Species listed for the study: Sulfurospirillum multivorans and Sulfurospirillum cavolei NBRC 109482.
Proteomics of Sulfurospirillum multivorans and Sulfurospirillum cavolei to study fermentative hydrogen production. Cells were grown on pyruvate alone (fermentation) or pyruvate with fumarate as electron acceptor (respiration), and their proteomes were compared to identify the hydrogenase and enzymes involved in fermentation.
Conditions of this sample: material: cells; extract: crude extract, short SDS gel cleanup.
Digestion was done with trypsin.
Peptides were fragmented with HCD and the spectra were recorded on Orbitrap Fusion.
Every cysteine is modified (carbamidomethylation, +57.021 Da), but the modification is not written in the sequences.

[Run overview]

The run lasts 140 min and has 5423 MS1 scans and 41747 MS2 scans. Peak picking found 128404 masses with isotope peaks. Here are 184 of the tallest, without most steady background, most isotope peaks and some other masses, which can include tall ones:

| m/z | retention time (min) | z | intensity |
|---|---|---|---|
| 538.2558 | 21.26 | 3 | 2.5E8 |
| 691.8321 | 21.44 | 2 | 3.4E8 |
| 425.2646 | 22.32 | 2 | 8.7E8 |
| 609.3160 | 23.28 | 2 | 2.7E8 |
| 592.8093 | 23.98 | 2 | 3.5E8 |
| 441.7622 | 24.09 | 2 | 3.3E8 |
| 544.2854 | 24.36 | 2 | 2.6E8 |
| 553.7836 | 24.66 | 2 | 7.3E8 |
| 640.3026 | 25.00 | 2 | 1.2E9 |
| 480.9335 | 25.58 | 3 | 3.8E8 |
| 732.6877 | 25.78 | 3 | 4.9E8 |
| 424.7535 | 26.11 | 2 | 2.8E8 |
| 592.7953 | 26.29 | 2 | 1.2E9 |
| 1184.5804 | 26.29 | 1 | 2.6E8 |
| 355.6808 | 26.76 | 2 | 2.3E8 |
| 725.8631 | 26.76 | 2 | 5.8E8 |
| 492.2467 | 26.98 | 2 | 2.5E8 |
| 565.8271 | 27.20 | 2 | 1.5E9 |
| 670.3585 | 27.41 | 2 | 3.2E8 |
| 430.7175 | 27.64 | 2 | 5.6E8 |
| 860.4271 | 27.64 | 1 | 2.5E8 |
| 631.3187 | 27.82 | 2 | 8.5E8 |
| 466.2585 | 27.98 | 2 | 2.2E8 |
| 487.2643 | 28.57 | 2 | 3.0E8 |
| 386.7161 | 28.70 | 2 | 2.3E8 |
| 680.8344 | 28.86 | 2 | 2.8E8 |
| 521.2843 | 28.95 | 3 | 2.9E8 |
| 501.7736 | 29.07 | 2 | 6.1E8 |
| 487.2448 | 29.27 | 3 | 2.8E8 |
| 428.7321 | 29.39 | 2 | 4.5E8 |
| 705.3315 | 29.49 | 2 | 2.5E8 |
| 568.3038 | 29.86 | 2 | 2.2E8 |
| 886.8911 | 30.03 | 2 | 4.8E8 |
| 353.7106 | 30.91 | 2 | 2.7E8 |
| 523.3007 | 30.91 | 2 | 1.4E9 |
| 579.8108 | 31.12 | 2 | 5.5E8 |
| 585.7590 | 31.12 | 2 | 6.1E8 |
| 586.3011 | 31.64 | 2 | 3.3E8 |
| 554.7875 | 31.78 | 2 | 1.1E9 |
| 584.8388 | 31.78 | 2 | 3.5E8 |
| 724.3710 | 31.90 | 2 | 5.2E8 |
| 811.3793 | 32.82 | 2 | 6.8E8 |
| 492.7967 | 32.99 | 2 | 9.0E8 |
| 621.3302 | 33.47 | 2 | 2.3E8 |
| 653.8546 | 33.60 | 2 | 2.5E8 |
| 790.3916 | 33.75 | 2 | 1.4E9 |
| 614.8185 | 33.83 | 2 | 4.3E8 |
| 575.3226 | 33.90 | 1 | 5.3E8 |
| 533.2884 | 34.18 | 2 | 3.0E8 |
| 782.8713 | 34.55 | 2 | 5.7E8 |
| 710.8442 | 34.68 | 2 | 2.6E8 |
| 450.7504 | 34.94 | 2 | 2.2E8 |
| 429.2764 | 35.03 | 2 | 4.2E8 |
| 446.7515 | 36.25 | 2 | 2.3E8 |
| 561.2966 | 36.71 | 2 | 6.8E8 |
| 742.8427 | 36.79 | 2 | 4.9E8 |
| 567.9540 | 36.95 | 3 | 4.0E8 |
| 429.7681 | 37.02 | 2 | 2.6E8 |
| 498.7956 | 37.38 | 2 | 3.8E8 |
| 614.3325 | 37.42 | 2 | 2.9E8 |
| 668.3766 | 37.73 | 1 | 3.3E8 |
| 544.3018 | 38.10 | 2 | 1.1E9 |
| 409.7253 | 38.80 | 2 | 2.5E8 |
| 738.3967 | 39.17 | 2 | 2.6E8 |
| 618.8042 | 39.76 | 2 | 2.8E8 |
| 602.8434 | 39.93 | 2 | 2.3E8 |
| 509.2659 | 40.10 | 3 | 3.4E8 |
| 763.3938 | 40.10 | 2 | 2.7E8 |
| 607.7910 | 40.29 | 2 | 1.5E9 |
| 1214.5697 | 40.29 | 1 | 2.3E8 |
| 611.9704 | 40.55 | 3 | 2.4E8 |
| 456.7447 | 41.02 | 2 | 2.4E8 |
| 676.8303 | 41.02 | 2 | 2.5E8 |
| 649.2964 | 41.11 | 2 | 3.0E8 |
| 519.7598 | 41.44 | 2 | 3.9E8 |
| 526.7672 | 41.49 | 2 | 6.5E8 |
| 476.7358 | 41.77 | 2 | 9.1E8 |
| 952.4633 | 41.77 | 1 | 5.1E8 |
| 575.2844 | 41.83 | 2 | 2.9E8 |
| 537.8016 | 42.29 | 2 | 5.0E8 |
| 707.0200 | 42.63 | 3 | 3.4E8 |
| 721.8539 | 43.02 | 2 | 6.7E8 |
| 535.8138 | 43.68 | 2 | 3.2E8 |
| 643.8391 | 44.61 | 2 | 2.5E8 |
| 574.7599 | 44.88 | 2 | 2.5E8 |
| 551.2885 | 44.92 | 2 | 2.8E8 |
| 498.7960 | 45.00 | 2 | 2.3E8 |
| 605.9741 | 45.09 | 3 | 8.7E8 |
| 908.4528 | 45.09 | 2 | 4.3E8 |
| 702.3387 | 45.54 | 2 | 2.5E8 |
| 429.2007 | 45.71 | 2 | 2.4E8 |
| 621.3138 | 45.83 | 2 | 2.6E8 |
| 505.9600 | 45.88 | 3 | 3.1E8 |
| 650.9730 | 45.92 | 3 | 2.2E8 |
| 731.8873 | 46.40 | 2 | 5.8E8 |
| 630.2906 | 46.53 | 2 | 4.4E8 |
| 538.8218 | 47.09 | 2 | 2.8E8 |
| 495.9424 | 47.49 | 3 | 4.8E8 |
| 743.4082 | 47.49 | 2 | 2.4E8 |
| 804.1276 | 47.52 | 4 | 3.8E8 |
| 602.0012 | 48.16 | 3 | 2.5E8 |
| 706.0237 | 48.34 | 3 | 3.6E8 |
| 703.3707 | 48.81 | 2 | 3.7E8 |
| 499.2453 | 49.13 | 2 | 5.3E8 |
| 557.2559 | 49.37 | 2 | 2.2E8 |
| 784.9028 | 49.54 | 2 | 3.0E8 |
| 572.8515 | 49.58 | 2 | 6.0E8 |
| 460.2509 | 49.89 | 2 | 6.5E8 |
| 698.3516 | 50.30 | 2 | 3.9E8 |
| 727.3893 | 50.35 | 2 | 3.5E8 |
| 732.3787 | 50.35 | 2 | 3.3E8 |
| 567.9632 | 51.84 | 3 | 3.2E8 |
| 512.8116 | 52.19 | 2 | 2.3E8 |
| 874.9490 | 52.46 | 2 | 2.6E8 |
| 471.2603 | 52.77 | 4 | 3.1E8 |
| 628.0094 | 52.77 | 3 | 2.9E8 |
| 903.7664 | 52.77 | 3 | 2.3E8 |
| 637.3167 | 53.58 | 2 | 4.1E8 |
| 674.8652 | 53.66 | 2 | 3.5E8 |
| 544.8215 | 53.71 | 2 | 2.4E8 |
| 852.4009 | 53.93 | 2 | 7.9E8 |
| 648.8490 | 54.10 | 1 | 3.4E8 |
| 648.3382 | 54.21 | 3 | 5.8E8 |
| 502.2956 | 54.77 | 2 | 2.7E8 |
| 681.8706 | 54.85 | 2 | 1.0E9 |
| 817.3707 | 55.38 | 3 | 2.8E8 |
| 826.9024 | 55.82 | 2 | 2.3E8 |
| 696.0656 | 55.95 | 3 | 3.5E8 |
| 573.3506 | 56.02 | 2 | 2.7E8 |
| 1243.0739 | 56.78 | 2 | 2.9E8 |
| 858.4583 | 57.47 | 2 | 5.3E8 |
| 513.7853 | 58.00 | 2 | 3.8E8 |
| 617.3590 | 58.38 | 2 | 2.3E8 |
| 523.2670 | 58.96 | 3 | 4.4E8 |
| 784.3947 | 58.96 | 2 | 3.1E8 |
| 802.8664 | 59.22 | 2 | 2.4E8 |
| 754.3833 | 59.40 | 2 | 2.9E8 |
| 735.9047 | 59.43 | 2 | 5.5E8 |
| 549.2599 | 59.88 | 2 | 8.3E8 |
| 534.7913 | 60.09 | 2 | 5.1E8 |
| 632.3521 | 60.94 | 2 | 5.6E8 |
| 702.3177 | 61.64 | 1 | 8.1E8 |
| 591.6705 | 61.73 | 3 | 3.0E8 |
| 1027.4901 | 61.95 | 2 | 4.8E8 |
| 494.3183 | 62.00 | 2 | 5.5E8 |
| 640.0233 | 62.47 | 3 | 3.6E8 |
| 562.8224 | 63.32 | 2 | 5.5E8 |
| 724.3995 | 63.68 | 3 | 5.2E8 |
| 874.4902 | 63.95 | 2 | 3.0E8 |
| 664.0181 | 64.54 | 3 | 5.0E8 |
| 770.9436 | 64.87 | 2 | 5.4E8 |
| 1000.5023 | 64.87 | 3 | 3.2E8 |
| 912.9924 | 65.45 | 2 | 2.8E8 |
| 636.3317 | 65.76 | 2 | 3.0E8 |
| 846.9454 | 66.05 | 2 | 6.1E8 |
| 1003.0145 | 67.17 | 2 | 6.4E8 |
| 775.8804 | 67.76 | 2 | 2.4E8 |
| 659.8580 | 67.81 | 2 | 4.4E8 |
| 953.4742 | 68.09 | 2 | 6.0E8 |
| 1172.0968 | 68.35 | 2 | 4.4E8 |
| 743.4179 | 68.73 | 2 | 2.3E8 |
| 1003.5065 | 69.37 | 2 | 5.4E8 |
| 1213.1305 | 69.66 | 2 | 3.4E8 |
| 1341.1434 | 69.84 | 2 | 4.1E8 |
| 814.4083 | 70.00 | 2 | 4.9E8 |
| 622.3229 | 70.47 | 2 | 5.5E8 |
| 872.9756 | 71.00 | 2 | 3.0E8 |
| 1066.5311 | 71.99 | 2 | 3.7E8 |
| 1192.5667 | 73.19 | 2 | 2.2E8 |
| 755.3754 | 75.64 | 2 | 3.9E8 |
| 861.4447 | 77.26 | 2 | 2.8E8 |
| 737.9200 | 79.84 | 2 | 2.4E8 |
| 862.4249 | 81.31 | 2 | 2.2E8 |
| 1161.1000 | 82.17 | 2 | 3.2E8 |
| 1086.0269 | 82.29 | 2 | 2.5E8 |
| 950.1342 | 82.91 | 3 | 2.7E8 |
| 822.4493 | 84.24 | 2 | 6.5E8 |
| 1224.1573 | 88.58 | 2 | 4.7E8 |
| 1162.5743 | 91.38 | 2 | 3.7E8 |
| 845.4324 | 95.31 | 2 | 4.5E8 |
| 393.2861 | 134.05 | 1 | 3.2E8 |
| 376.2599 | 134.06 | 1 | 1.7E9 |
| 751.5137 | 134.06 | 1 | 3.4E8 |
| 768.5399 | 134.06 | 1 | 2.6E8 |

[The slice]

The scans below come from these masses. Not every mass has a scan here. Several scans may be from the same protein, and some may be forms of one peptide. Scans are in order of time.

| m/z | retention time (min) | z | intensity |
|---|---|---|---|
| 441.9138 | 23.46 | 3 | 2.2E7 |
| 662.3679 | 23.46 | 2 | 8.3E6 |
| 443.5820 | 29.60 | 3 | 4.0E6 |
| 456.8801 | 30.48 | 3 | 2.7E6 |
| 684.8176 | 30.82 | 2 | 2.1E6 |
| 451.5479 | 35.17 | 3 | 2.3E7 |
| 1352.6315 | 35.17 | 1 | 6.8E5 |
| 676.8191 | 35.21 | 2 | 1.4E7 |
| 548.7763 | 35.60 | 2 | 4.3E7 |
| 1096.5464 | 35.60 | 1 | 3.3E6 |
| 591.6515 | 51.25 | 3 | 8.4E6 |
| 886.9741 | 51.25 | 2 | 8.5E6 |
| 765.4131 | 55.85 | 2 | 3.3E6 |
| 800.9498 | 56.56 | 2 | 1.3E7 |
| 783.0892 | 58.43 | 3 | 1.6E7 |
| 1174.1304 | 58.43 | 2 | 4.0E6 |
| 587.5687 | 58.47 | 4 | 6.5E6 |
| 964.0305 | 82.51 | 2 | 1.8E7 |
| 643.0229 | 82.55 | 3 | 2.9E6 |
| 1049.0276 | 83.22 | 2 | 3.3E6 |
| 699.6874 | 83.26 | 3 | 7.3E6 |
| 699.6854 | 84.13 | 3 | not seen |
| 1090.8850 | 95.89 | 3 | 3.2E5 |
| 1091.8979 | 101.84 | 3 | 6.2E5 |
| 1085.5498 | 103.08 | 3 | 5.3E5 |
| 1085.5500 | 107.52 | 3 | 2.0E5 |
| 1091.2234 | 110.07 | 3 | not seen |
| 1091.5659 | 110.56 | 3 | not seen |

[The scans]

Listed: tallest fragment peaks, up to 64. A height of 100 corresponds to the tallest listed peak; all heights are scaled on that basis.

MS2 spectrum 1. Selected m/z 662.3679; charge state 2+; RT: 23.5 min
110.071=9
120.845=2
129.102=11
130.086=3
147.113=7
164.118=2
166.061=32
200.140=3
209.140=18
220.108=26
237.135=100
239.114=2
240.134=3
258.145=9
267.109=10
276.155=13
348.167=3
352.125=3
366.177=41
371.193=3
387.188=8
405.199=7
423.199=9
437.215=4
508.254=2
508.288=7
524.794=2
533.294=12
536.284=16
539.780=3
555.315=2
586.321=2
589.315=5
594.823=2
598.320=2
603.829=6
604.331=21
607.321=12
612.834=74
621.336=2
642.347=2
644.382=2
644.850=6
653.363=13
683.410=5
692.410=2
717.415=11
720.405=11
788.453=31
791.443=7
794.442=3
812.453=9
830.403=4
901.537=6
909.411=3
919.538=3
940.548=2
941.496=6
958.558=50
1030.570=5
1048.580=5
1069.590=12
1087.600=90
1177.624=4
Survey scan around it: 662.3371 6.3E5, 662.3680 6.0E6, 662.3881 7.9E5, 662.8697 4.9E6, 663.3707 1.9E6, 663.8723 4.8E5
Fragment matches: 110.071 = immonium H, 129.102 = y1-H2O, 130.086 = y1-NH3, 147.113 = y1, 200.140 = int(AK), 209.140 = a2, 237.135 = b2, 239.114 = int(HE-CO), 258.145 = y2-H2O, 267.109 = int(HE), 276.155 = y2, 348.167 = b3-H2O, 366.177 = b3, 371.193 = int(EGIA), 387.188 = y3-H2O, 405.199 = y3, 423.199 = b4, 437.215 = int(HEGI), 508.288 = a5, 524.794 = b10^2, 533.294 = y4, 536.284 = b5, 586.321 = y5-H2O, 589.315 = b11^2, 603.829 = y11-H2O^2, 604.331 = y5, 607.321 = b6, 612.834 = y11^2, 653.363 = prec-H2O^2, 692.410 = a7, 717.415 = y6, 720.405 = b7, 788.453 = y7, 791.443 = b8, 901.537 = y8, 919.538 = b9, 940.548 = y9-H2O, 958.558 = y9, 1030.570 = b10-H2O, 1048.580 = b10, 1069.590 = y10-H2O, 1087.600 = y10, 1177.624 = b11
Peptide: VHEGIAIAKEEK 99%

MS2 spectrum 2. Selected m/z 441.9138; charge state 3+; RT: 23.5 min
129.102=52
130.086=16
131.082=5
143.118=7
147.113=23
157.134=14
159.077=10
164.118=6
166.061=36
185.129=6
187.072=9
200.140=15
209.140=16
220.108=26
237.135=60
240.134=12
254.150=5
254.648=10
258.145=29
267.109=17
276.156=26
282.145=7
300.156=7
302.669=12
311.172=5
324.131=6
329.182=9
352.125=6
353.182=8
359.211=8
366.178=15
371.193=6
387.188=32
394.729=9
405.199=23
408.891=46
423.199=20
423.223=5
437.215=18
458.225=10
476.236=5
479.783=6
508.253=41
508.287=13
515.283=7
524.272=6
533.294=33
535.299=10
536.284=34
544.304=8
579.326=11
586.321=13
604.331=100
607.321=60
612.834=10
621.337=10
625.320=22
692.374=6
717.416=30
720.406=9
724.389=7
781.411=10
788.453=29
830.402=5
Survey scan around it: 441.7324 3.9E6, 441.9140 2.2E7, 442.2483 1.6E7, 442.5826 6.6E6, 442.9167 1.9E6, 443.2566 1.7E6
Same neutral mass as scan 1, in a different charge state and at about the same time. Shared peaks include scan 1's y1, y2, y3, y4, y5, y6, y7 and y11^2.
Fragment matches: 129.102 = y1-H2O, 130.086 = y1-NH3, 147.113 = y1, 157.134 = int(IA-CO), 159.077 = int(EG-CO), 185.129 = int(IA), 187.072 = int(EG), 200.140 = int(AK), 209.140 = a2, 237.135 = b2, 258.145 = y2-H2O, 267.109 = int(HE), 276.156 = y2, 282.145 = int(EGI-H2O), 300.156 = int(EGI), 302.669 = y5^2, 311.172 = int(AKE-H2O), 324.131 = int(HEG), 329.182 = int(AKE), 359.211 = y6^2, 366.178 = b3, 371.193 = int(EGIA), 387.188 = y3-H2O, 394.729 = y7^2, 405.199 = y3, 408.891 = y11^3, 423.199 = b4, 437.215 = int(HEGI), 458.225 = int(AKEE), 479.783 = y9^2, 508.287 = a5, 515.283 = y4-H2O, 533.294 = y4, 535.299 = y10-H2O^2, 536.284 = b5, 544.304 = y10^2, 579.326 = a6, 586.321 = y5-H2O, 604.331 = y5, 607.321 = b6, 612.834 = y11^2, 717.416 = y6, 720.406 = b7, 788.453 = y7
Peptide: VHEGIAIAKEEK 99%

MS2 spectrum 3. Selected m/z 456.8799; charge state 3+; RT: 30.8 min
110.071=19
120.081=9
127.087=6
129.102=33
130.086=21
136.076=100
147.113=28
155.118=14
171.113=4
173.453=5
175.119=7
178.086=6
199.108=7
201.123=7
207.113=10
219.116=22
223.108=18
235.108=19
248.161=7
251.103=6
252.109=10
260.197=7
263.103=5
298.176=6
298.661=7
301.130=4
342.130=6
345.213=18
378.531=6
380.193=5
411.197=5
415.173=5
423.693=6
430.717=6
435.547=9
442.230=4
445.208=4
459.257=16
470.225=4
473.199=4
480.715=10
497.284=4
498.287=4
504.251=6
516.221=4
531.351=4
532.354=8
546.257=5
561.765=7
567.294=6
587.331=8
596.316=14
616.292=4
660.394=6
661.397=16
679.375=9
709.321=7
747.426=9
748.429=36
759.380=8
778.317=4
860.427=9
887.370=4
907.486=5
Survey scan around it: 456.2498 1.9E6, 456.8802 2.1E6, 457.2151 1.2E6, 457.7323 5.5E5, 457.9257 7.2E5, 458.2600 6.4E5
Fragment matches: 110.071 = immonium H, 120.081 = immonium F, 129.102 = y1-H2O, 130.086 = y1-NH3, 136.076 = immonium Y, 147.113 = y1, 171.113 = int(PT-CO), 199.108 = int(PT), 219.116 = a2, 235.108 = int(DF-CO), 248.161 = y2, 252.109 = int(HN), 263.103 = int(DF), 298.661 = y5^2, 301.130 = int(YH), 345.213 = y3, 380.193 = y6^2, 415.173 = int(YHN), 430.717 = y7^2, 435.547 = prec-CH4SO^3, 442.230 = y4-NH3, 445.208 = b4-CH4SO, 459.257 = y4, 504.251 = y8^2, 516.221 = int(TYHN), 546.257 = b5-CH4SO, 561.765 = y9^2, 596.316 = y5, 709.321 = b6-CH4SO, 759.380 = y6, 860.427 = y7
Peptide: M[+15.9949]VDFTYHNPTK 99%

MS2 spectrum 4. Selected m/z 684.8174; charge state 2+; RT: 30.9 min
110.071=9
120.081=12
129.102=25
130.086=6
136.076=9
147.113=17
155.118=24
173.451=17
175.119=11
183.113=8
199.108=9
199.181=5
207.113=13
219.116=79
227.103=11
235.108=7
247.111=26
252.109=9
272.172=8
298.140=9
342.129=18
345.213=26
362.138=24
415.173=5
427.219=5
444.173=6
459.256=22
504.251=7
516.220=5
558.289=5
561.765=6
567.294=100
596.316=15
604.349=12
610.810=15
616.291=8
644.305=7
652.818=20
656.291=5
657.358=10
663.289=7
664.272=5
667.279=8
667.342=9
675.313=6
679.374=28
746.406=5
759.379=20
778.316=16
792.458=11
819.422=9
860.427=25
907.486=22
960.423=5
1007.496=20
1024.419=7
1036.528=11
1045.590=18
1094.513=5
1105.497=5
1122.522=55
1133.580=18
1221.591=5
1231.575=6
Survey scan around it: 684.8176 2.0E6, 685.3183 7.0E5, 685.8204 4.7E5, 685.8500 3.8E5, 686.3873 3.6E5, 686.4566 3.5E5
The same neutral mass as scan 3, in a different charge state and at about the same time. Recurring here: that scan's y1, y3, y4, y5, y6, y7, y8^2 and y9^2.
Fragment matches: 110.071 = immonium H, 120.081 = immonium F, 129.102 = y1-H2O, 130.086 = y1-NH3, 136.076 = immonium Y, 147.113 = y1, 183.113 = b2-CH4SO, 199.108 = int(PT), 219.116 = a2, 247.111 = b2, 252.109 = int(HN), 298.140 = b3-CH4SO, 345.213 = y3, 362.138 = b3, 415.173 = int(YHN), 459.256 = y4, 504.251 = y8^2, 516.220 = int(TYHN), 561.765 = y9^2, 596.316 = y5, 652.818 = prec-CH4SO^2, 759.379 = y6, 860.427 = y7, 960.423 = b8-CH4SO, 1007.496 = y8, 1024.419 = b8, 1105.497 = y9-NH3, 1122.522 = y9, 1221.591 = y10
Peptide: M[+15.9949]VDFTYHNPTK 99%

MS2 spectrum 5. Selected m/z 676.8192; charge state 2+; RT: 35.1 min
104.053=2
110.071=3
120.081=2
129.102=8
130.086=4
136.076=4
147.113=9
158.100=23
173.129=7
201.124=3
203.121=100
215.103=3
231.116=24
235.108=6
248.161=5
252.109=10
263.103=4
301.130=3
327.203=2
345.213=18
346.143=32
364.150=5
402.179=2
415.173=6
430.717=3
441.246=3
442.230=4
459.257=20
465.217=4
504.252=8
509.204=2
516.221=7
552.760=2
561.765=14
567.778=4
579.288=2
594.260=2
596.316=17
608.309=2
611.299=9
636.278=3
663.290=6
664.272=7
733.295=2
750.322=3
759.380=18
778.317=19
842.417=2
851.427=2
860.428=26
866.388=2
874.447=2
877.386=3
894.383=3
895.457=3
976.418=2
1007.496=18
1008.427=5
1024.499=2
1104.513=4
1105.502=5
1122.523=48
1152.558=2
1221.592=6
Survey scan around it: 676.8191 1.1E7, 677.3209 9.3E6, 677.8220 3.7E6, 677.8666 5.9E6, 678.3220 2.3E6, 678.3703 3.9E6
Against scan 3, this peptide measures about 15.99 Da lighter. Recurring here: that scan's y3, y4, y5, y6, y7, y7^2, y8^2 and y9^2.
Fragment matches: 104.053 = immonium M, 110.071 = immonium H, 120.081 = immonium F, 129.102 = y1-H2O, 130.086 = y1-NH3, 136.076 = immonium Y, 147.113 = y1, 203.121 = a2, 215.103 = int(VD), 231.116 = b2, 235.108 = int(DF-CO), 248.161 = y2, 252.109 = int(HN), 263.103 = int(DF), 301.130 = int(YH), 327.203 = y3-H2O, 345.213 = y3, 346.143 = b3, 364.150 = int(DFT), 402.179 = int(TYH), 415.173 = int(YHN), 430.717 = y7^2, 441.246 = y4-H2O, 442.230 = y4-NH3, 459.257 = y4, 504.252 = y8^2, 516.221 = int(TYHN), 552.760 = y9-H2O^2, 561.765 = y9^2, 579.288 = y5-NH3, 594.260 = b5, 596.316 = y5, 611.299 = y10^2, 759.380 = y6, 842.417 = y7-H2O, 860.428 = y7, 866.388 = a7, 894.383 = b7, 1007.496 = y8, 1008.427 = b8, 1104.513 = y9-H2O, 1105.502 = y9-NH3, 1122.523 = y9, 1221.592 = y10
Peptide: MVDFTYHNPTK 99%

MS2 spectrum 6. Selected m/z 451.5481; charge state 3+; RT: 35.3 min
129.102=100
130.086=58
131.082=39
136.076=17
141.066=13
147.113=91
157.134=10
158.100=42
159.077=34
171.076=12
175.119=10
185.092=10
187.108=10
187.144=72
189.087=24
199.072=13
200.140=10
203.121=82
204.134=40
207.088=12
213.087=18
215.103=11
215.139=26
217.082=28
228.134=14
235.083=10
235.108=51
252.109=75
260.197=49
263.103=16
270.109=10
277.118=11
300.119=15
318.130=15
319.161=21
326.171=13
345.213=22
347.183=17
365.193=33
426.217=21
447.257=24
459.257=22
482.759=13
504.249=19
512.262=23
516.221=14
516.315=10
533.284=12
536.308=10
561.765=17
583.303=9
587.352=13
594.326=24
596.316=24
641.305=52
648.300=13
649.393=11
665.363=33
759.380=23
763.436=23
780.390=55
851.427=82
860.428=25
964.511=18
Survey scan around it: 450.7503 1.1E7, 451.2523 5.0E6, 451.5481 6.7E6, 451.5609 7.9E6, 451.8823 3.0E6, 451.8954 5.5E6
The same neutral mass as scan 5, in a different charge state and at about the same time. Shared peaks include that scan's y1, y3, y4, y5, y6, y7, y8^2 and y9^2.
Fragment matches: 129.102 = y1-H2O, 130.086 = y1-NH3, 136.076 = immonium Y, 147.113 = y1, 203.121 = a2, 345.213 = y3, 459.257 = y4, 504.249 = y8^2, 516.221 = int(TYHN), 561.765 = y9^2, 596.316 = y5, 759.380 = y6, 860.428 = y7
Peptide: MVDFTYHNPTK 99%
Another precursor seems to contribute: HNIFEIK, charge 2, m/z 450.75; its peaks: 252.109 = b2, 260.197 = y2, 365.193 = b3, 512.262 = b4, 536.308 = y4, 641.305 = b5, 649.393 = y5, 763.436 = y6

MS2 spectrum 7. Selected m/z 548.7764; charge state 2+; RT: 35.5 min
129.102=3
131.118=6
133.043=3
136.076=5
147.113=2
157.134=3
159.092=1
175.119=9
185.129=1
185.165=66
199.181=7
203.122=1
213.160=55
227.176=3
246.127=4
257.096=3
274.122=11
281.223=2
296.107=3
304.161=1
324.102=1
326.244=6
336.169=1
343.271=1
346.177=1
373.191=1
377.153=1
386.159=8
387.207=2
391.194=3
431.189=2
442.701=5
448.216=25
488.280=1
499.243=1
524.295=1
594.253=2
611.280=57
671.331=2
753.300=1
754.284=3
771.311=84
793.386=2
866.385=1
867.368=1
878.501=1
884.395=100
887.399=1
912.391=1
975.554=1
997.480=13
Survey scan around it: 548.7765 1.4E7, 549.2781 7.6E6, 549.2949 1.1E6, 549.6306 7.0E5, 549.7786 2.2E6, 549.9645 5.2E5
Fragment matches: 133.043 = immonium C(cam), 136.076 = immonium Y, 175.119 = y1, 185.165 = a2, 199.181 = int(LL-CO), 213.160 = b2, 227.176 = int(LL), 246.127 = int(LC-CO), 274.122 = int(LC), 296.107 = int(CY-CO), 304.161 = y2, 324.102 = int(CY), 326.244 = b3, 377.153 = y6-H2O^2, 386.159 = y6^2, 387.207 = int(LLC), 391.194 = y3, 431.189 = y4-NH3, 442.701 = y7^2, 448.216 = y4, 499.243 = y8^2, 594.253 = y5-NH3, 611.280 = y5, 753.300 = y6-H2O, 754.284 = y6-NH3, 771.311 = y6, 793.386 = b7, 866.385 = y7-H2O, 867.368 = y7-NH3, 884.395 = y7, 997.480 = y8
Peptide: VLLCYGSER 99%

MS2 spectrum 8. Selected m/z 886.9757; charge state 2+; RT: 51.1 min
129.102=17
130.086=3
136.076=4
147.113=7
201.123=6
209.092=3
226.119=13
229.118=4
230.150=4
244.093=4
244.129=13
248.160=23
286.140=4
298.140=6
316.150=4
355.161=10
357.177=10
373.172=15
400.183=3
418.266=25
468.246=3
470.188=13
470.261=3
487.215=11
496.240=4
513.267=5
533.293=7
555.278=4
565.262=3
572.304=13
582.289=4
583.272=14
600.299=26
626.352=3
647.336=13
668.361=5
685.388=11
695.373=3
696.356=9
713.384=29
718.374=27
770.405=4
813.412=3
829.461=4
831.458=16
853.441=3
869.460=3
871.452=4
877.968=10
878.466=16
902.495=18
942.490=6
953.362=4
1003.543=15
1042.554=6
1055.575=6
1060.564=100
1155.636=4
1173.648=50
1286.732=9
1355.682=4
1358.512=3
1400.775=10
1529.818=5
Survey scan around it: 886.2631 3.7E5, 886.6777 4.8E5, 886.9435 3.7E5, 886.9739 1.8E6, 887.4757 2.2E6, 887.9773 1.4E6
Fragment matches: 129.102 = y1-H2O, 130.086 = y1-NH3, 147.113 = y1, 226.119 = b2-H2O, 230.150 = y2-H2O, 244.093 = int(EN), 244.129 = b2, 248.160 = y2, 286.140 = int(DGI), 355.161 = b3-H2O, 357.177 = int(ENL), 373.172 = b3, 400.183 = int(NDGI), 418.266 = y4, 470.188 = b4-NH3, 470.261 = int(ENLI), 487.215 = b4, 533.293 = y5, 572.304 = a5, 582.289 = b5-H2O, 583.272 = b5-NH3, 600.299 = b5, 647.336 = y6, 685.388 = a6, 695.373 = b6-H2O, 696.356 = b6-NH3, 713.384 = b6, 718.374 = y7, 770.405 = b7, 829.461 = y16^2, 831.458 = y8, 853.441 = b8-H2O, 871.452 = b8, 877.968 = prec-H2O^2, 878.466 = prec-NH3^2, 902.495 = y9, 942.490 = b9, 1003.543 = y10, 1042.554 = y11-H2O, 1055.575 = b10, 1060.564 = y11, 1155.636 = y12-H2O, 1173.648 = y12, 1286.732 = y13, 1355.682 = b13, 1400.775 = y14, 1529.818 = y15
Peptide: DKENLIGTAIANDGITK 99%

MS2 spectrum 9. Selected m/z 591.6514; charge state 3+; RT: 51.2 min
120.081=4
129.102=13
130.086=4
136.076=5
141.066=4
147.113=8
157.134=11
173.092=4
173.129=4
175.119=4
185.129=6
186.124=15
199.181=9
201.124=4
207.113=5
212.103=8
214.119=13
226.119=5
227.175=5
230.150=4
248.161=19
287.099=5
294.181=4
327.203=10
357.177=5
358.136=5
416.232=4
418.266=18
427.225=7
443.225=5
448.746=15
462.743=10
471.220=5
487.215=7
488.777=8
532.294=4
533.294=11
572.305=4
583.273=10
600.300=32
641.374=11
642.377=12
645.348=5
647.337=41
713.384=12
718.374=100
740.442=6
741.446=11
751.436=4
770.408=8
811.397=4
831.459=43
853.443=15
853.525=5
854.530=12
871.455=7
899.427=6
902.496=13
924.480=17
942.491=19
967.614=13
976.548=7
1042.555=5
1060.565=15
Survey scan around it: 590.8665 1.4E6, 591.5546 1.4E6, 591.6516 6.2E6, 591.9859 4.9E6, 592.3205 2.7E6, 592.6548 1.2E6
The same neutral mass as scan 8, in a different charge state and at about the same time. Recurring here: that scan's y2, y4, y5, y6, y7, y8, y9 and y11.
Fragment matches: 129.102 = y1-H2O, 130.086 = y1-NH3, 147.113 = y1, 157.134 = int(AI-CO), 173.092 = int(TA), 185.129 = int(AI), 199.181 = int(LI-CO), 201.124 = y4-NH3^2, 226.119 = b2-H2O, 227.175 = int(LI), 230.150 = y2-H2O, 248.161 = y2, 287.099 = int(NDG), 357.177 = int(ENL), 358.136 = int(ANDG), 416.232 = y8^2, 418.266 = y4, 427.225 = b8-H2O^2, 462.743 = b9-H2O^2, 487.215 = b4, 533.294 = y5, 572.305 = a5, 583.273 = b5-NH3, 600.300 = b5, 647.337 = y6, 713.384 = b6, 718.374 = y7, 770.408 = b7, 831.459 = y8, 853.443 = b8-H2O, 871.455 = b8, 902.496 = y9, 924.480 = b9-H2O, 942.491 = b9, 1042.555 = y11-H2O, 1060.565 = y11
Peptide: DKENLIGTAIANDGITK 99%

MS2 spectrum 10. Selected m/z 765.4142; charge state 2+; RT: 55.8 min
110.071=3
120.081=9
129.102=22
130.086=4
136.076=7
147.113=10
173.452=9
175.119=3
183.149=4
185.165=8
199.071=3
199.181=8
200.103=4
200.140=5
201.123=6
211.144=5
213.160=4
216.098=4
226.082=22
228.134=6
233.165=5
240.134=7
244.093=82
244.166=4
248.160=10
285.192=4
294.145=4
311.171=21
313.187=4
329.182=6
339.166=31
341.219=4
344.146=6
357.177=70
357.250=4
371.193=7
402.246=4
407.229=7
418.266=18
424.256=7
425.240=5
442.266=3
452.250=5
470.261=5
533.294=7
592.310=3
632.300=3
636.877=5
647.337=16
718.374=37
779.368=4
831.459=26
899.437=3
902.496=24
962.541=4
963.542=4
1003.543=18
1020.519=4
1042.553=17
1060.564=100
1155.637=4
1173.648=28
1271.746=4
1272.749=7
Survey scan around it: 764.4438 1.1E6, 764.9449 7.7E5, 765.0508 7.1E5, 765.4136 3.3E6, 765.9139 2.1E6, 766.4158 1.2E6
Relative to scan 9, the neutral mass is about 243.12 Da lighter. The peaks in common include that scan's y2, y4, y5, y6, y7, y8, y9 and y11. Moved by the same mass: that scan's b4 to 244.093 (b2 here), b5 to 357.177 (b3 here), b6 to 470.261 (b4 here).
Fragment matches: 129.102 = y1-H2O, 130.086 = y1-NH3, 147.113 = y1, 200.140 = int(NL-CO), 216.098 = a2, 226.082 = b2-H2O, 228.134 = int(NL), 244.093 = b2, 248.160 = y2, 329.182 = a3, 339.166 = b3-H2O, 341.219 = int(NLI), 357.177 = b3, 407.229 = y8-H2O^2, 418.266 = y4, 442.266 = a4, 452.250 = b4-H2O, 470.261 = b4, 533.294 = y5, 647.337 = y6, 718.374 = y7, 831.459 = y8, 902.496 = y9, 1003.543 = y10, 1042.553 = y11-H2O, 1060.564 = y11, 1155.637 = y12-H2O, 1173.648 = y12
Peptide: ENLIGTAIANDGITK 99%

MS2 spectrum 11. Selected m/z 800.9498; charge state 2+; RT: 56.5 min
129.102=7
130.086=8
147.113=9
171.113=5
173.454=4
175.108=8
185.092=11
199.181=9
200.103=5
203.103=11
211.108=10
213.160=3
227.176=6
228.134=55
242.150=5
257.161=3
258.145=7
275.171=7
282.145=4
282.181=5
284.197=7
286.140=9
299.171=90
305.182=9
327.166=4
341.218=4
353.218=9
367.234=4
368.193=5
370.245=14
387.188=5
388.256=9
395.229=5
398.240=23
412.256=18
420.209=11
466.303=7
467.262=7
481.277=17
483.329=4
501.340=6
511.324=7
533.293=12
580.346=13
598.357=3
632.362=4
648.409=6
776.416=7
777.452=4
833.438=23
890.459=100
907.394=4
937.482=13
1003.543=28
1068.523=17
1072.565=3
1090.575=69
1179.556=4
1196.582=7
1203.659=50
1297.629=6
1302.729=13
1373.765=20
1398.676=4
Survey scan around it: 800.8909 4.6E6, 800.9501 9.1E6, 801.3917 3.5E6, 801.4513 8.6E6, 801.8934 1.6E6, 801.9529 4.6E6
Fragment matches: 129.102 = y1-H2O, 130.086 = y1-NH3, 147.113 = y1, 171.113 = int(AV), 200.103 = int(QA), 211.108 = b2-NH3, 213.160 = int(VL), 228.134 = b2, 258.145 = int(SIG), 282.145 = b3-NH3, 284.197 = int(AVL), 299.171 = b3, 305.182 = y3, 370.245 = a4, 387.188 = int(LDSA), 398.240 = b4, 412.256 = int(QAVL), 420.209 = y4, 483.329 = a5, 511.324 = b5, 533.293 = y5, 580.346 = b6-H2O, 598.357 = b6, 632.362 = y6, 776.416 = y8, 833.438 = y9, 890.459 = y10, 1003.543 = y11, 1072.565 = y12-H2O, 1090.575 = y12, 1203.659 = y13, 1302.729 = y14, 1373.765 = y15
Peptide: VQAVLSIGGGSVLDSAK 99%

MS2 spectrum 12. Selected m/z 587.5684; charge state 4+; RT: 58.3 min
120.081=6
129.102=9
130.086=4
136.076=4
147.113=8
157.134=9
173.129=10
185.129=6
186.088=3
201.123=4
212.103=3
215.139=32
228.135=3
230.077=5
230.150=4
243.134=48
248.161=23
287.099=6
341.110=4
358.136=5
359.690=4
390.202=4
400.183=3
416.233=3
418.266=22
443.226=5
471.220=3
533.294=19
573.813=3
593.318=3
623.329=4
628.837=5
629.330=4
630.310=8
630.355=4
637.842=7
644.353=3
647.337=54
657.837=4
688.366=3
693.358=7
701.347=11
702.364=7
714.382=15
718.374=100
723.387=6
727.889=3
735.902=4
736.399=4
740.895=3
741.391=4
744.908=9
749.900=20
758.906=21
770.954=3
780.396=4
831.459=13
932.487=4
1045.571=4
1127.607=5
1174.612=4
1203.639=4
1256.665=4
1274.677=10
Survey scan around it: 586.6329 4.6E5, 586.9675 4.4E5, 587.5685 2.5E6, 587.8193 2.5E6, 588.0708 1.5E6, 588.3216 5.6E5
Compared with scan 8, this peptide measures about 574.31 Da heavier. The peaks in common include that scan's y1, y2, y4, y5, y6, y7 and y8. Moved by the same mass: that scan's b5 to 1174.612 (b10 here).
Fragment matches: 120.081 = immonium F, 129.102 = y1-H2O, 130.086 = y1-NH3, 147.113 = y1, 157.134 = int(AI-CO), 185.129 = int(AI), 186.088 = int(AN), 201.123 = y4-NH3^2, 215.139 = a2, 228.135 = int(NL), 230.077 = int(ND), 230.150 = y2-H2O, 243.134 = b2, 248.161 = y2, 287.099 = int(NDG), 358.136 = int(ANDG), 359.690 = y7^2, 390.202 = b3, 400.183 = int(NDGI), 416.233 = y8^2, 418.266 = y4, 533.294 = y5, 629.330 = y6-H2O, 630.310 = y6-NH3, 644.353 = b11^2, 647.337 = y6, 701.347 = y7-NH3, 714.382 = b13-H2O^2, 718.374 = y7, 723.387 = b13^2, 749.900 = b14-H2O^2, 758.906 = b14^2, 831.459 = y8, 1174.612 = b10
Peptide: IEFGKDKENLIGTAIANDGITK 99%

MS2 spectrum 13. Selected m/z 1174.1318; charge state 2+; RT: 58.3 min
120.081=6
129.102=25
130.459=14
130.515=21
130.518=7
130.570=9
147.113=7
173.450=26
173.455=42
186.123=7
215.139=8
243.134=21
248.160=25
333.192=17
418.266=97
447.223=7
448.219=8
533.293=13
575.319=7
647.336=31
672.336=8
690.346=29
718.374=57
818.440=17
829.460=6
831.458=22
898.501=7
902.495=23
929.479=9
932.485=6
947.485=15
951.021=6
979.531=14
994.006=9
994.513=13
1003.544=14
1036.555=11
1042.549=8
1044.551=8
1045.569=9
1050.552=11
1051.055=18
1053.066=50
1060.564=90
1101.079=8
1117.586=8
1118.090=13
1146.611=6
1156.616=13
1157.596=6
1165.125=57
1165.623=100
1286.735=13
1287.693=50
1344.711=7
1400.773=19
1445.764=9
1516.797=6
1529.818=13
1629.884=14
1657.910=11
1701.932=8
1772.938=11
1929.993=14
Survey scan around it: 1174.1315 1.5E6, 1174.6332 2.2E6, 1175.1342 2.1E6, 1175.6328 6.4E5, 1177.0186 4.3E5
Same neutral mass as scan 12, in a different charge state and at about the same time. The peaks in common include scan 12's b2, y1, y2, y4, y5, y6, y7 and y8.
Fragment matches: 120.081 = immonium F, 129.102 = y1-H2O, 147.113 = y1, 186.123 = int(GK), 215.139 = a2, 243.134 = b2, 248.160 = y2, 333.192 = int(FGK), 418.266 = y4, 447.223 = b4, 448.219 = int(FGKD), 533.293 = y5, 575.319 = b5, 647.336 = y6, 672.336 = b6-H2O, 690.346 = b6, 718.374 = y7, 818.440 = b7, 829.460 = y16^2, 831.458 = y8, 902.495 = y9, 929.479 = b8-H2O, 947.485 = b8, 951.021 = y18^2, 979.531 = y19^2, 994.006 = b19^2, 994.513 = b19^2 13C, 1003.544 = y10, 1042.549 = y11-H2O, 1044.551 = y20-NH3^2, 1050.552 = b20^2, 1051.055 = b20^2 13C, 1053.066 = y20^2, 1060.564 = y11, 1101.079 = b21^2, 1117.586 = y21^2, 1118.090 = y21^2 13C, 1165.125 = prec-H2O^2, 1165.623 = prec-NH3^2, 1286.735 = y13, 1287.693 = b11, 1344.711 = b12, 1400.773 = y14, 1445.764 = b13, 1516.797 = b14, 1529.818 = y15, 1629.884 = b15, 1657.910 = y16, 1772.938 = y17, 1929.993 = b18
Peptide: IEFGKDKENLIGTAIANDGITK 99%

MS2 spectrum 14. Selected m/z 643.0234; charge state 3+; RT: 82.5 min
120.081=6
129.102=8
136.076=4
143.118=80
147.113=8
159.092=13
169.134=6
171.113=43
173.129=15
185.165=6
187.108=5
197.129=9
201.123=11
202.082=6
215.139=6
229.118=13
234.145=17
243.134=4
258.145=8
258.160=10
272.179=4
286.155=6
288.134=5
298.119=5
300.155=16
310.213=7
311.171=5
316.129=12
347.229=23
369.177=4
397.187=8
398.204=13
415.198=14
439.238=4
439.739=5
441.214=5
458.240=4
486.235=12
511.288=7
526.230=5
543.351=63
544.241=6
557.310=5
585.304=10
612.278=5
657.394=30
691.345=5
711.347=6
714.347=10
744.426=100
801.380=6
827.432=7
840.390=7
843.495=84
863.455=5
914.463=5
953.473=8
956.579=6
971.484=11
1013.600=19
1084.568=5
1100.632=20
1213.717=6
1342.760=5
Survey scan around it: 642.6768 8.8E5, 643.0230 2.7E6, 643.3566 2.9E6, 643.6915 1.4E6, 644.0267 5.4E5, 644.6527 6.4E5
Fragment matches: 129.102 = y1-H2O, 143.118 = a2, 147.113 = y1, 159.092 = immonium W, 169.134 = int(PV-CO), 171.113 = b2, 173.129 = int(LS-CO), 187.108 = int(VS), 197.129 = int(PV), 201.123 = int(LS), 202.082 = int(SN), 215.139 = y4-NH3^2, 229.118 = int(VE), 234.145 = y2, 243.134 = int(IE), 258.145 = int(LSG), 258.160 = int(WV-CO), 272.179 = y5^2, 286.155 = int(WV), 288.134 = int(EW-CO), 298.119 = int(EW-H2O), 300.155 = b3, 310.213 = int(PVL), 311.171 = int(NPV), 316.129 = int(EW), 347.229 = y3, 397.187 = int(EWV-H2O), 398.204 = int(VSNP), 415.198 = int(EWV), 458.240 = a4, 486.235 = b4, 543.351 = y5, 544.241 = int(EWVE), 557.310 = a5, 585.304 = b5, 657.394 = y6, 714.347 = b6, 744.426 = y7, 827.432 = b7, 843.495 = y8, 914.463 = b8, 953.473 = b9-H2O, 956.579 = y9, 971.484 = b9, 1013.600 = y10, 1084.568 = b10, 1100.632 = y11, 1213.717 = y12, 1342.760 = y13
Peptide: GIEWVELSGIVSNPVLSK 99%

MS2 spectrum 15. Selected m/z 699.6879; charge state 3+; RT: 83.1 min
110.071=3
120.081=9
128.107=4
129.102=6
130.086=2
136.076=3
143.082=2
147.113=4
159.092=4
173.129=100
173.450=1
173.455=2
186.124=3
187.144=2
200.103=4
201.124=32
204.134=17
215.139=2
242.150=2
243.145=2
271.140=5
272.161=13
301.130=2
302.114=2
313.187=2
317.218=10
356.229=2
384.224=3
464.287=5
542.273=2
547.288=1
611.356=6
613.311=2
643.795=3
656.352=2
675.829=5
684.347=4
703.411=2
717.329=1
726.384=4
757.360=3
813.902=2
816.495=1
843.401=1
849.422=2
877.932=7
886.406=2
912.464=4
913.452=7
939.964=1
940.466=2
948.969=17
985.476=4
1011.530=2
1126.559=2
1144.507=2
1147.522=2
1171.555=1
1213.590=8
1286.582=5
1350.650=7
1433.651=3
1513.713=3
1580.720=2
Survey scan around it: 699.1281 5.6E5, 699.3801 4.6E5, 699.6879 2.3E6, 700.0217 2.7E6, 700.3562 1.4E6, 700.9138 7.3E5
Fragment matches: 110.071 = immonium H, 120.081 = immonium F, 129.102 = y1-H2O, 130.086 = y1-NH3, 136.076 = immonium Y, 143.082 = int(AA), 147.113 = y1, 159.092 = immonium W, 173.129 = a2, 186.124 = y2-H2O, 200.103 = int(AAG), 201.124 = b2, 204.134 = y2, 242.150 = int(GAL), 271.140 = int(AAGA), 272.161 = b3, 301.130 = int(YH), 302.114 = int(WD), 313.187 = int(IAAG), 317.218 = y3, 464.287 = y4, 611.356 = y5, 675.829 = y11^2, 726.384 = y6, 757.360 = y12^2, 813.902 = y13^2, 849.422 = y14^2, 877.932 = y15^2, 912.464 = y7, 913.452 = y16^2, 939.964 = y17-H2O^2, 940.466 = y17-H2O^2 13C, 948.969 = y17^2, 1011.530 = y8, 1126.559 = y9, 1213.590 = y10, 1350.650 = y11, 1513.713 = y12
Peptide: SIAAGALYHSDVWDFFIGK 99%

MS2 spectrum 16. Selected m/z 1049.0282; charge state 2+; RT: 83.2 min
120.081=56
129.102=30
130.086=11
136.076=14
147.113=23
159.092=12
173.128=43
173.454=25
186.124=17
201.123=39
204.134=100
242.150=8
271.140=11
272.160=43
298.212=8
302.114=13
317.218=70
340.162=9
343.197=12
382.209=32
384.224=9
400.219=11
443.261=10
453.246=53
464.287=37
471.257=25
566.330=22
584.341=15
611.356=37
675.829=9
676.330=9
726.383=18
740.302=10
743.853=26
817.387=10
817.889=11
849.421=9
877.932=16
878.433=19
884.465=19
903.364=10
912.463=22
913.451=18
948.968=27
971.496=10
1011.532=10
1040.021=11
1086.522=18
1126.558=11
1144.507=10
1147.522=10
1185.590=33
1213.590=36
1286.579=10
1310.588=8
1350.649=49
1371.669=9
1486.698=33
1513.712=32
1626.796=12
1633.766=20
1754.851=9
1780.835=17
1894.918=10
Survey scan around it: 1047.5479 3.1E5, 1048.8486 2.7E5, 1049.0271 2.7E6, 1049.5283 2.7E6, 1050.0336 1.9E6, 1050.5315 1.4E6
The same neutral mass as scan 15, in a different charge state and at about the same time. Shared peaks include that scan's y10, y11, y11^2, y12, y14^2, y15^2, y16^2 and y17^2.
Fragment matches: 120.081 = immonium F, 129.102 = y1-H2O, 130.086 = y1-NH3, 136.076 = immonium Y, 147.113 = y1, 159.092 = immonium W, 173.128 = a2, 186.124 = y2-H2O, 201.123 = b2, 204.134 = y2, 242.150 = int(GAL), 271.140 = int(AAGA), 272.160 = b3, 302.114 = int(WD), 317.218 = y3, 343.197 = b4, 382.209 = b5-H2O, 400.219 = b5, 443.261 = a6, 453.246 = b6-H2O, 464.287 = y4, 471.257 = b6, 566.330 = b7-H2O, 584.341 = b7, 611.356 = y5, 675.829 = y11^2, 676.330 = y11^2 13C, 726.383 = y6, 743.853 = b14^2, 817.387 = b15^2, 817.889 = b15^2 13C, 849.421 = y14^2, 877.932 = y15^2, 878.433 = y15^2 13C, 884.465 = b9, 912.463 = y7, 913.451 = y16^2, 948.968 = y17^2, 971.496 = b10, 1011.532 = y8, 1040.021 = prec-H2O^2, 1086.522 = b11, 1126.558 = y9, 1185.590 = b12, 1213.590 = y10, 1350.649 = y11, 1371.669 = b13, 1486.698 = b14, 1513.712 = y12, 1626.796 = y13, 1633.766 = b15, 1754.851 = y15, 1780.835 = b16
Peptide: SIAAGALYHSDVWDFFIGK 99%

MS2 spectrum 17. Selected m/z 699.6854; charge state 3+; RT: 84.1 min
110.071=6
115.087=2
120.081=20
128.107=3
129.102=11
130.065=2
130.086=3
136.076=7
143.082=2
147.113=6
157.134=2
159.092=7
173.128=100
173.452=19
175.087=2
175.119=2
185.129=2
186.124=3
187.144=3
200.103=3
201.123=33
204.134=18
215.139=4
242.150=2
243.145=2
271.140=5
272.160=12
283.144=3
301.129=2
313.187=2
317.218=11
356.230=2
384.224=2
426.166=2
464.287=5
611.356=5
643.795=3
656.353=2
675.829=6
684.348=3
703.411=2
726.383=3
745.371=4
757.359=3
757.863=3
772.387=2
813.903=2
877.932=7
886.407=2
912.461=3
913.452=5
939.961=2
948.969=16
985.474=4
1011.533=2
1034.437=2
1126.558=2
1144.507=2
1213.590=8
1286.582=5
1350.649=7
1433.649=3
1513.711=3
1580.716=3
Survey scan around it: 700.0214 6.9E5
Same neutral mass as scan 16, in a different charge state. Shared peaks include that scan's y9, y10, y11, y11^2, y12, y15^2, y16^2 and y17^2.
Fragment matches: 110.071 = immonium H, 115.087 = int(AA-CO), 120.081 = immonium F, 129.102 = y1-H2O, 130.086 = y1-NH3, 136.076 = immonium Y, 143.082 = int(AA), 147.113 = y1, 157.134 = int(IA-CO), 159.092 = immonium W, 173.128 = a2, 185.129 = int(IA), 186.124 = y2-H2O, 200.103 = int(AAG), 201.123 = b2, 204.134 = y2, 242.150 = int(GAL), 271.140 = int(AAGA), 272.160 = b3, 301.129 = int(YH), 313.187 = int(IAAG), 317.218 = y3, 464.287 = y4, 611.356 = y5, 675.829 = y11^2, 726.383 = y6, 757.359 = y12^2, 757.863 = y12^2 13C, 813.903 = y13^2, 877.932 = y15^2, 912.461 = y7, 913.452 = y16^2, 939.961 = y17-H2O^2, 948.969 = y17^2, 1011.533 = y8, 1126.558 = y9, 1213.590 = y10, 1350.649 = y11, 1513.711 = y12
Peptide: SIAAGALYHSDVWDFFIGK 99%

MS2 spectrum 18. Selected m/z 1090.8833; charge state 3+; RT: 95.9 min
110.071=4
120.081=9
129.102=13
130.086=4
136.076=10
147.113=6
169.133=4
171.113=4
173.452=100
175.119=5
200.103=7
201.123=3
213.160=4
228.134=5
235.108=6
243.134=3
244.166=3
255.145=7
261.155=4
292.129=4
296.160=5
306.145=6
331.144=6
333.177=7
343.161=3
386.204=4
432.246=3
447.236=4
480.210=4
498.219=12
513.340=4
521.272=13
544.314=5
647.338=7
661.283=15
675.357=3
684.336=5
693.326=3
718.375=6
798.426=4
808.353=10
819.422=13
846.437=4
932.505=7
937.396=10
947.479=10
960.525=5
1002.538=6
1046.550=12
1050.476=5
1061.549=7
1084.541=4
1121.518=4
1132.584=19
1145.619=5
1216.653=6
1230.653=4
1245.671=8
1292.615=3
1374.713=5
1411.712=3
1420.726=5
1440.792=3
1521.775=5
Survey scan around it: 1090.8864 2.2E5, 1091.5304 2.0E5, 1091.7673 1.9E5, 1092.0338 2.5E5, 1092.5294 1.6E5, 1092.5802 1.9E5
Fragment matches: 120.081 = immonium F, 129.102 = y1-H2O, 130.086 = y1-NH3, 136.076 = immonium Y, 147.113 = y1, 386.204 = y3-NH3, 544.314 = b5, 846.437 = y7, 947.479 = y8, 960.525 = b9, 1046.550 = y9, 1145.619 = y10, 1216.653 = y11
Peptide: ALPVYAIMTLAATGSEM[+15.9949]NGFAVVTNDTIQQK 80% or ALPVYAIM[+15.9949]TLAATGSEMNGFAVVTNDTIQQK 10%
The doubt is over which residue is modified.

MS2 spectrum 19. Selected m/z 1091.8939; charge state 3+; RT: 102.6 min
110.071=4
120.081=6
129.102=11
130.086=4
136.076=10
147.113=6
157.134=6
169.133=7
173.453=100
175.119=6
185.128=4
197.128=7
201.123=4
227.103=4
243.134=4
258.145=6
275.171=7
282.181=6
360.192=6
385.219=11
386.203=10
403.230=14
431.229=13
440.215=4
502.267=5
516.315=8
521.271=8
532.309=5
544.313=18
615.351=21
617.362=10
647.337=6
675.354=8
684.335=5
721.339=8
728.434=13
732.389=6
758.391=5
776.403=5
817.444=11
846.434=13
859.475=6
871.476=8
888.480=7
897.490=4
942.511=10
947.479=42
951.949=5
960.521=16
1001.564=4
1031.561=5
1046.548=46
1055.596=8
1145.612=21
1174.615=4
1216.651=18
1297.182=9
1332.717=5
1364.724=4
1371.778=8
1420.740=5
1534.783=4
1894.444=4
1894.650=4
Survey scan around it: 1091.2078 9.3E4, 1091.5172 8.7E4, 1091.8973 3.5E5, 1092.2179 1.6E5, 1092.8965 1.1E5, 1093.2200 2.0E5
Fragment matches: 120.081 = immonium F, 129.102 = y1-H2O, 130.086 = y1-NH3, 136.076 = immonium Y, 147.113 = y1, 157.134 = a2, 169.133 = int(PV-CO), 185.128 = b2, 197.128 = int(PV), 201.123 = int(VT), 258.145 = y2-NH3, 275.171 = y2, 282.181 = b3, 360.192 = int(PVY), 385.219 = y3-H2O, 386.203 = y3-NH3, 403.230 = y3, 431.229 = int(PVYA), 516.315 = y4, 544.313 = b5, 615.351 = b6, 617.362 = y5, 675.354 = int(PVYAIM), 728.434 = b7, 732.389 = y6, 846.434 = y7, 859.475 = b8, 942.511 = b9-H2O, 947.479 = y8, 960.521 = b9, 1046.548 = y9, 1055.596 = b10-H2O, 1145.612 = y10, 1216.651 = y11, 1420.740 = y13, 1534.783 = y14
Peptide: ALPVYAIMTLAATGSEM[+15.9949]NGFAVVTNDTIQQK as its M+3 isotope 98%

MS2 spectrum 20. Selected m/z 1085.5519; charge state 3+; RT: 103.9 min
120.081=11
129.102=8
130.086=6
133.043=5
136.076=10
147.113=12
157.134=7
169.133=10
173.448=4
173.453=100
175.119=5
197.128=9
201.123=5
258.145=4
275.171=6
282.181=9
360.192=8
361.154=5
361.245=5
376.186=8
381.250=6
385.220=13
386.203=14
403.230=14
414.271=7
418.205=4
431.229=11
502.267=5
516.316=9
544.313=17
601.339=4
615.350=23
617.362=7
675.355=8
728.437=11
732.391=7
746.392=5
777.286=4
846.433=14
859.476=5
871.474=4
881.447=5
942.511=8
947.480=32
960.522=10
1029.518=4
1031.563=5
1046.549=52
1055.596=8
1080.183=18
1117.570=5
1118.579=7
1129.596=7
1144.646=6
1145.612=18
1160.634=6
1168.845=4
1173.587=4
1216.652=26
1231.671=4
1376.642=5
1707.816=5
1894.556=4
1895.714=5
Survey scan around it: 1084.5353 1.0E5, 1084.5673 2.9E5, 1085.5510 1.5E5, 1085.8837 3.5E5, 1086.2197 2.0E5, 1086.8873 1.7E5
Fragment matches: 120.081 = immonium F, 129.102 = y1-H2O, 130.086 = y1-NH3, 136.076 = immonium Y, 147.113 = y1, 157.134 = a2, 169.133 = int(PV-CO), 197.128 = int(PV), 201.123 = int(VT), 258.145 = y2-NH3, 275.171 = y2, 282.181 = b3, 360.192 = int(PVY), 381.250 = b4, 385.220 = y3-H2O, 386.203 = y3-NH3, 403.230 = y3, 431.229 = int(PVYA), 516.316 = y4, 544.313 = b5, 615.350 = b6, 617.362 = y5, 675.355 = int(PVYAIM), 728.437 = b7, 732.391 = y6, 846.433 = y7, 859.476 = b8, 942.511 = b9-H2O, 947.480 = y8, 960.522 = b9, 1029.518 = y9-NH3, 1046.549 = y9, 1055.596 = b10-H2O, 1144.646 = b11, 1145.612 = y10, 1216.652 = y11
Peptide: ALPVYAIMTLAATGSEMNGFAVVTNDTIQQK 99%

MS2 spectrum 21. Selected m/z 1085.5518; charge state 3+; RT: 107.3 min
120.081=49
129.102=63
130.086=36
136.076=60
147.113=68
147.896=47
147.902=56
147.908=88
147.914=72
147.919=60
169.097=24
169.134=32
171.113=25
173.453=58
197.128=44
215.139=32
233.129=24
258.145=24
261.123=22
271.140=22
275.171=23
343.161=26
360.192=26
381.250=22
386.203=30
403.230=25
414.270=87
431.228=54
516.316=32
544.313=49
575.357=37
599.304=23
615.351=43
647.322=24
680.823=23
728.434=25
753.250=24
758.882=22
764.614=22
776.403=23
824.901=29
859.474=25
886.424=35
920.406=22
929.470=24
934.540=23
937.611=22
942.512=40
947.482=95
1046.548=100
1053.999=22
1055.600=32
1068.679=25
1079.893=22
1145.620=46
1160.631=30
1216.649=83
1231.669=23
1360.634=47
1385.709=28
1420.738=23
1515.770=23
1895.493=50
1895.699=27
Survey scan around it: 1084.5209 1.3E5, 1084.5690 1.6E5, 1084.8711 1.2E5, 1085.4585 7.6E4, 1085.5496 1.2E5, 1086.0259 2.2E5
The same precursor as scan 20, but 3 min later. Shared peaks include that scan's y1, y2, y3, y4, y8, y9, y10 and y11.
Fragment matches: 120.081 = immonium F, 129.102 = y1-H2O, 130.086 = y1-NH3, 136.076 = immonium Y, 147.113 = y1, 169.134 = int(PV-CO), 171.113 = int(AV), 197.128 = int(PV), 215.139 = int(TL), 258.145 = y2-NH3, 275.171 = y2, 360.192 = int(PVY), 381.250 = b4, 386.203 = y3-NH3, 403.230 = y3, 431.228 = int(PVYA), 516.316 = y4, 544.313 = b5, 615.351 = b6, 728.434 = b7, 824.901 = y15-NH3^2, 859.474 = b8, 929.470 = y8-H2O, 942.512 = b9-H2O, 947.482 = y8, 1046.548 = y9, 1055.600 = b10-H2O, 1145.620 = y10, 1216.649 = y11, 1420.738 = y13
Peptide: ALPVYAIMTLAATGSEMNGFAVVTNDTIQQK 90%

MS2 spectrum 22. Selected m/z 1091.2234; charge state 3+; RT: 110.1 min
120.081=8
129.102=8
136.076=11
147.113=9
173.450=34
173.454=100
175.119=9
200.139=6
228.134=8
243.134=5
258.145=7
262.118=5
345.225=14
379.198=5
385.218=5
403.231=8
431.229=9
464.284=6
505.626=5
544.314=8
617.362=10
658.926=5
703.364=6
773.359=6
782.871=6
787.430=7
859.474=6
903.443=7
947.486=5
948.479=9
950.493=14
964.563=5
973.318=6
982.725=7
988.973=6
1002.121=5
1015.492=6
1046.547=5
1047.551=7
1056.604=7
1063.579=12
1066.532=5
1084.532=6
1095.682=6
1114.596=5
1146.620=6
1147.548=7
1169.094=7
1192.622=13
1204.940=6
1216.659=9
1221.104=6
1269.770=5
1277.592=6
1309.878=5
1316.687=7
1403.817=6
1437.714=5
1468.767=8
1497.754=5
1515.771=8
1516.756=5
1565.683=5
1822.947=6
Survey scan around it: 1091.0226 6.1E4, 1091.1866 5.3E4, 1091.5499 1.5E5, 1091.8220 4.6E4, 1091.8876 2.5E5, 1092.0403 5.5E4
Fragment matches: 120.081 = immonium F, 129.102 = y1-H2O, 136.076 = immonium Y, 147.113 = y1, 258.145 = y2-NH3, 385.218 = y3-H2O, 403.231 = y3, 544.314 = b5, 617.362 = y5, 859.474 = b8, 947.486 = y8, 1046.547 = y9, 1047.551 = y9 13C, 1147.548 = y22-NH3^2, 1216.659 = y11, 1516.756 = y14-H2O
Peptide: ALPVYAIMTLAATGSEM[+15.9949]NGFAVVTNDTIQQK as its M+1 isotope 80% or ALPVYAIM[+15.9949]TLAATGSEMNGFAVVTNDTIQQK as its M+1 isotope 10%
The doubt is over which residue is modified.

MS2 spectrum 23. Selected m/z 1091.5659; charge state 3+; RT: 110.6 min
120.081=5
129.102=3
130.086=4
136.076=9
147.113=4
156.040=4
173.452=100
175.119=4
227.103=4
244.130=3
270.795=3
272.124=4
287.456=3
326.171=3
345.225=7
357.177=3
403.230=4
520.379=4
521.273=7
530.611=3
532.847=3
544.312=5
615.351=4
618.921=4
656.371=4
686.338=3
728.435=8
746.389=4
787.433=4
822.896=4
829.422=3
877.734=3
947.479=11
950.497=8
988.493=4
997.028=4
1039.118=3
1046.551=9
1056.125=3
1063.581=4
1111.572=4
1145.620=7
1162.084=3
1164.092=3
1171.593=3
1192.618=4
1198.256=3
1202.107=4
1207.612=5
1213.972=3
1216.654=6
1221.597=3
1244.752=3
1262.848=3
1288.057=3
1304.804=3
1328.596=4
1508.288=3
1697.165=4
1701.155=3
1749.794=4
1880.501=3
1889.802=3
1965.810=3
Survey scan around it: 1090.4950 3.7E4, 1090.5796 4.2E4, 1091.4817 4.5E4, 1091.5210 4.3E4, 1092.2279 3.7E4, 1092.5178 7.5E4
Fragment matches: 120.081 = immonium F, 129.102 = y1-H2O, 130.086 = y1-NH3, 136.076 = immonium Y, 147.113 = y1, 244.130 = int(AAT), 403.230 = y3, 544.312 = b5, 615.351 = b6, 728.435 = b7, 947.479 = y8, 1046.551 = y9, 1145.620 = y10, 1216.654 = y11
Peptide: ALPVYAIMTLAATGSEM[+15.9949]NGFAVVTNDTIQQK as its M+2 isotope 40% or ALPVYAIM[+15.9949]TLAATGSEMNGFAVVTNDTIQQK as its M+2 isotope 35% or ALPVYAIMTLAATGSEM[+15.9949]N[+0.9840]GFAVVTNDTIQQK as its M+1 isotope 15%

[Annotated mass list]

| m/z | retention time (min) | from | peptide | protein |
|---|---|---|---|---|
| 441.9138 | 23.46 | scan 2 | VHEGIAIAKEEK | NADH-dependent butanol dehydrogenase A (A0AA86AP85) |
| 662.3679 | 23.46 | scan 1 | VHEGIAIAKEEK | NADH-dependent butanol dehydrogenase A (A0AA86AP85) |
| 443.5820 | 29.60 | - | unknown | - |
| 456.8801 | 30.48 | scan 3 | M[+15.9949]VDFTYHNPTK | NADH-dependent butanol dehydrogenase A (A0AA86AP85) |
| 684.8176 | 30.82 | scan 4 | M[+15.9949]VDFTYHNPTK | NADH-dependent butanol dehydrogenase A (A0AA86AP85) |
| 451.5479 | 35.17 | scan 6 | MVDFTYHNPTK | NADH-dependent butanol dehydrogenase A (A0AA86AP85) |
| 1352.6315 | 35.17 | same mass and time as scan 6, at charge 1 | MVDFTYHNPTK | NADH-dependent butanol dehydrogenase A (A0AA86AP85) |
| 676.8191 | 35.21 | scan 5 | MVDFTYHNPTK | NADH-dependent butanol dehydrogenase A (A0AA86AP85) |
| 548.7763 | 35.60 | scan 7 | VLLCYGSER | NADH-dependent butanol dehydrogenase A (A0AA86AP85) |
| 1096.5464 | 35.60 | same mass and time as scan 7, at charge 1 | VLLCYGSER | NADH-dependent butanol dehydrogenase A (A0AA86AP85) |
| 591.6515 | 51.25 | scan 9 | DKENLIGTAIANDGITK | NADH-dependent butanol dehydrogenase A (A0AA86AP85) |
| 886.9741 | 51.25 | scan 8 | DKENLIGTAIANDGITK | NADH-dependent butanol dehydrogenase A (A0AA86AP85) |
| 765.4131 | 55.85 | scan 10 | ENLIGTAIANDGITK | NADH-dependent butanol dehydrogenase A (A0AA86AP85) |
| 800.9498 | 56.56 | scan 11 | VQAVLSIGGGSVLDSAK | NADH-dependent butanol dehydrogenase A (A0AA86AP85) |
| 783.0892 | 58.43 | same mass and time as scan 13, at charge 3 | IEFGKDKENLIGTAIANDGITK | NADH-dependent butanol dehydrogenase A (A0AA86AP85) |
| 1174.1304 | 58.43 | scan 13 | IEFGKDKENLIGTAIANDGITK | NADH-dependent butanol dehydrogenase A (A0AA86AP85) |
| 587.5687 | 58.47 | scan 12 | IEFGKDKENLIGTAIANDGITK | NADH-dependent butanol dehydrogenase A (A0AA86AP85) |
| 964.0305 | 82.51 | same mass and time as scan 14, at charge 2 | GIEWVELSGIVSNPVLSK | NADH-dependent butanol dehydrogenase A (A0AA86AP85) |
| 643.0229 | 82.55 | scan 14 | GIEWVELSGIVSNPVLSK | NADH-dependent butanol dehydrogenase A (A0AA86AP85) |
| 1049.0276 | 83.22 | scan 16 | SIAAGALYHSDVWDFFIGK | NADH-dependent butanol dehydrogenase A (A0AA86AP85) |
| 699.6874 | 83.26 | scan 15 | SIAAGALYHSDVWDFFIGK | NADH-dependent butanol dehydrogenase A (A0AA86AP85) |
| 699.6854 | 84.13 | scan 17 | SIAAGALYHSDVWDFFIGK | NADH-dependent butanol dehydrogenase A (A0AA86AP85) |
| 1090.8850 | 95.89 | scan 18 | ALPVYAIMTLAATGSEM[+15.9949]NGFAVVTNDTIQQK (site uncertain) | NADH-dependent butanol dehydrogenase A (A0AA86AP85) |
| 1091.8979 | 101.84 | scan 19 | ALPVYAIMTLAATGSEM[+15.9949]NGFAVVTNDTIQQK as its M+3 isotope | NADH-dependent butanol dehydrogenase A (A0AA86AP85) |
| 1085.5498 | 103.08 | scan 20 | ALPVYAIMTLAATGSEMNGFAVVTNDTIQQK | NADH-dependent butanol dehydrogenase A (A0AA86AP85) |
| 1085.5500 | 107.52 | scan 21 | ALPVYAIMTLAATGSEMNGFAVVTNDTIQQK | NADH-dependent butanol dehydrogenase A (A0AA86AP85) |
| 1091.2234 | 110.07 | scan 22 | ALPVYAIMTLAATGSEM[+15.9949]NGFAVVTNDTIQQK as its M+1 isotope (site uncertain) | NADH-dependent butanol dehydrogenase A (A0AA86AP85) |
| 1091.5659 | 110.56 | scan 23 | ALPVYAIMTLAATGSEM[+15.9949]NGFAVVTNDTIQQK as its M+2 isotope (modification uncertain) | NADH-dependent butanol dehydrogenase A (A0AA86AP85) |

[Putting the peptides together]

- Scans 1, 2, 3, 4, 5, 6, 7, 8, 9, 10, 11, 12, 13, 14, 15, 16, 17, 18, 19, 20, 21, 22 and 23: 10 peptides of NADH-dependent butanol dehydrogenase A (SMUL_2638, A0AA86AP85). These scans cover residues 1-42, 60-125 and 131-161 of its 381 residues.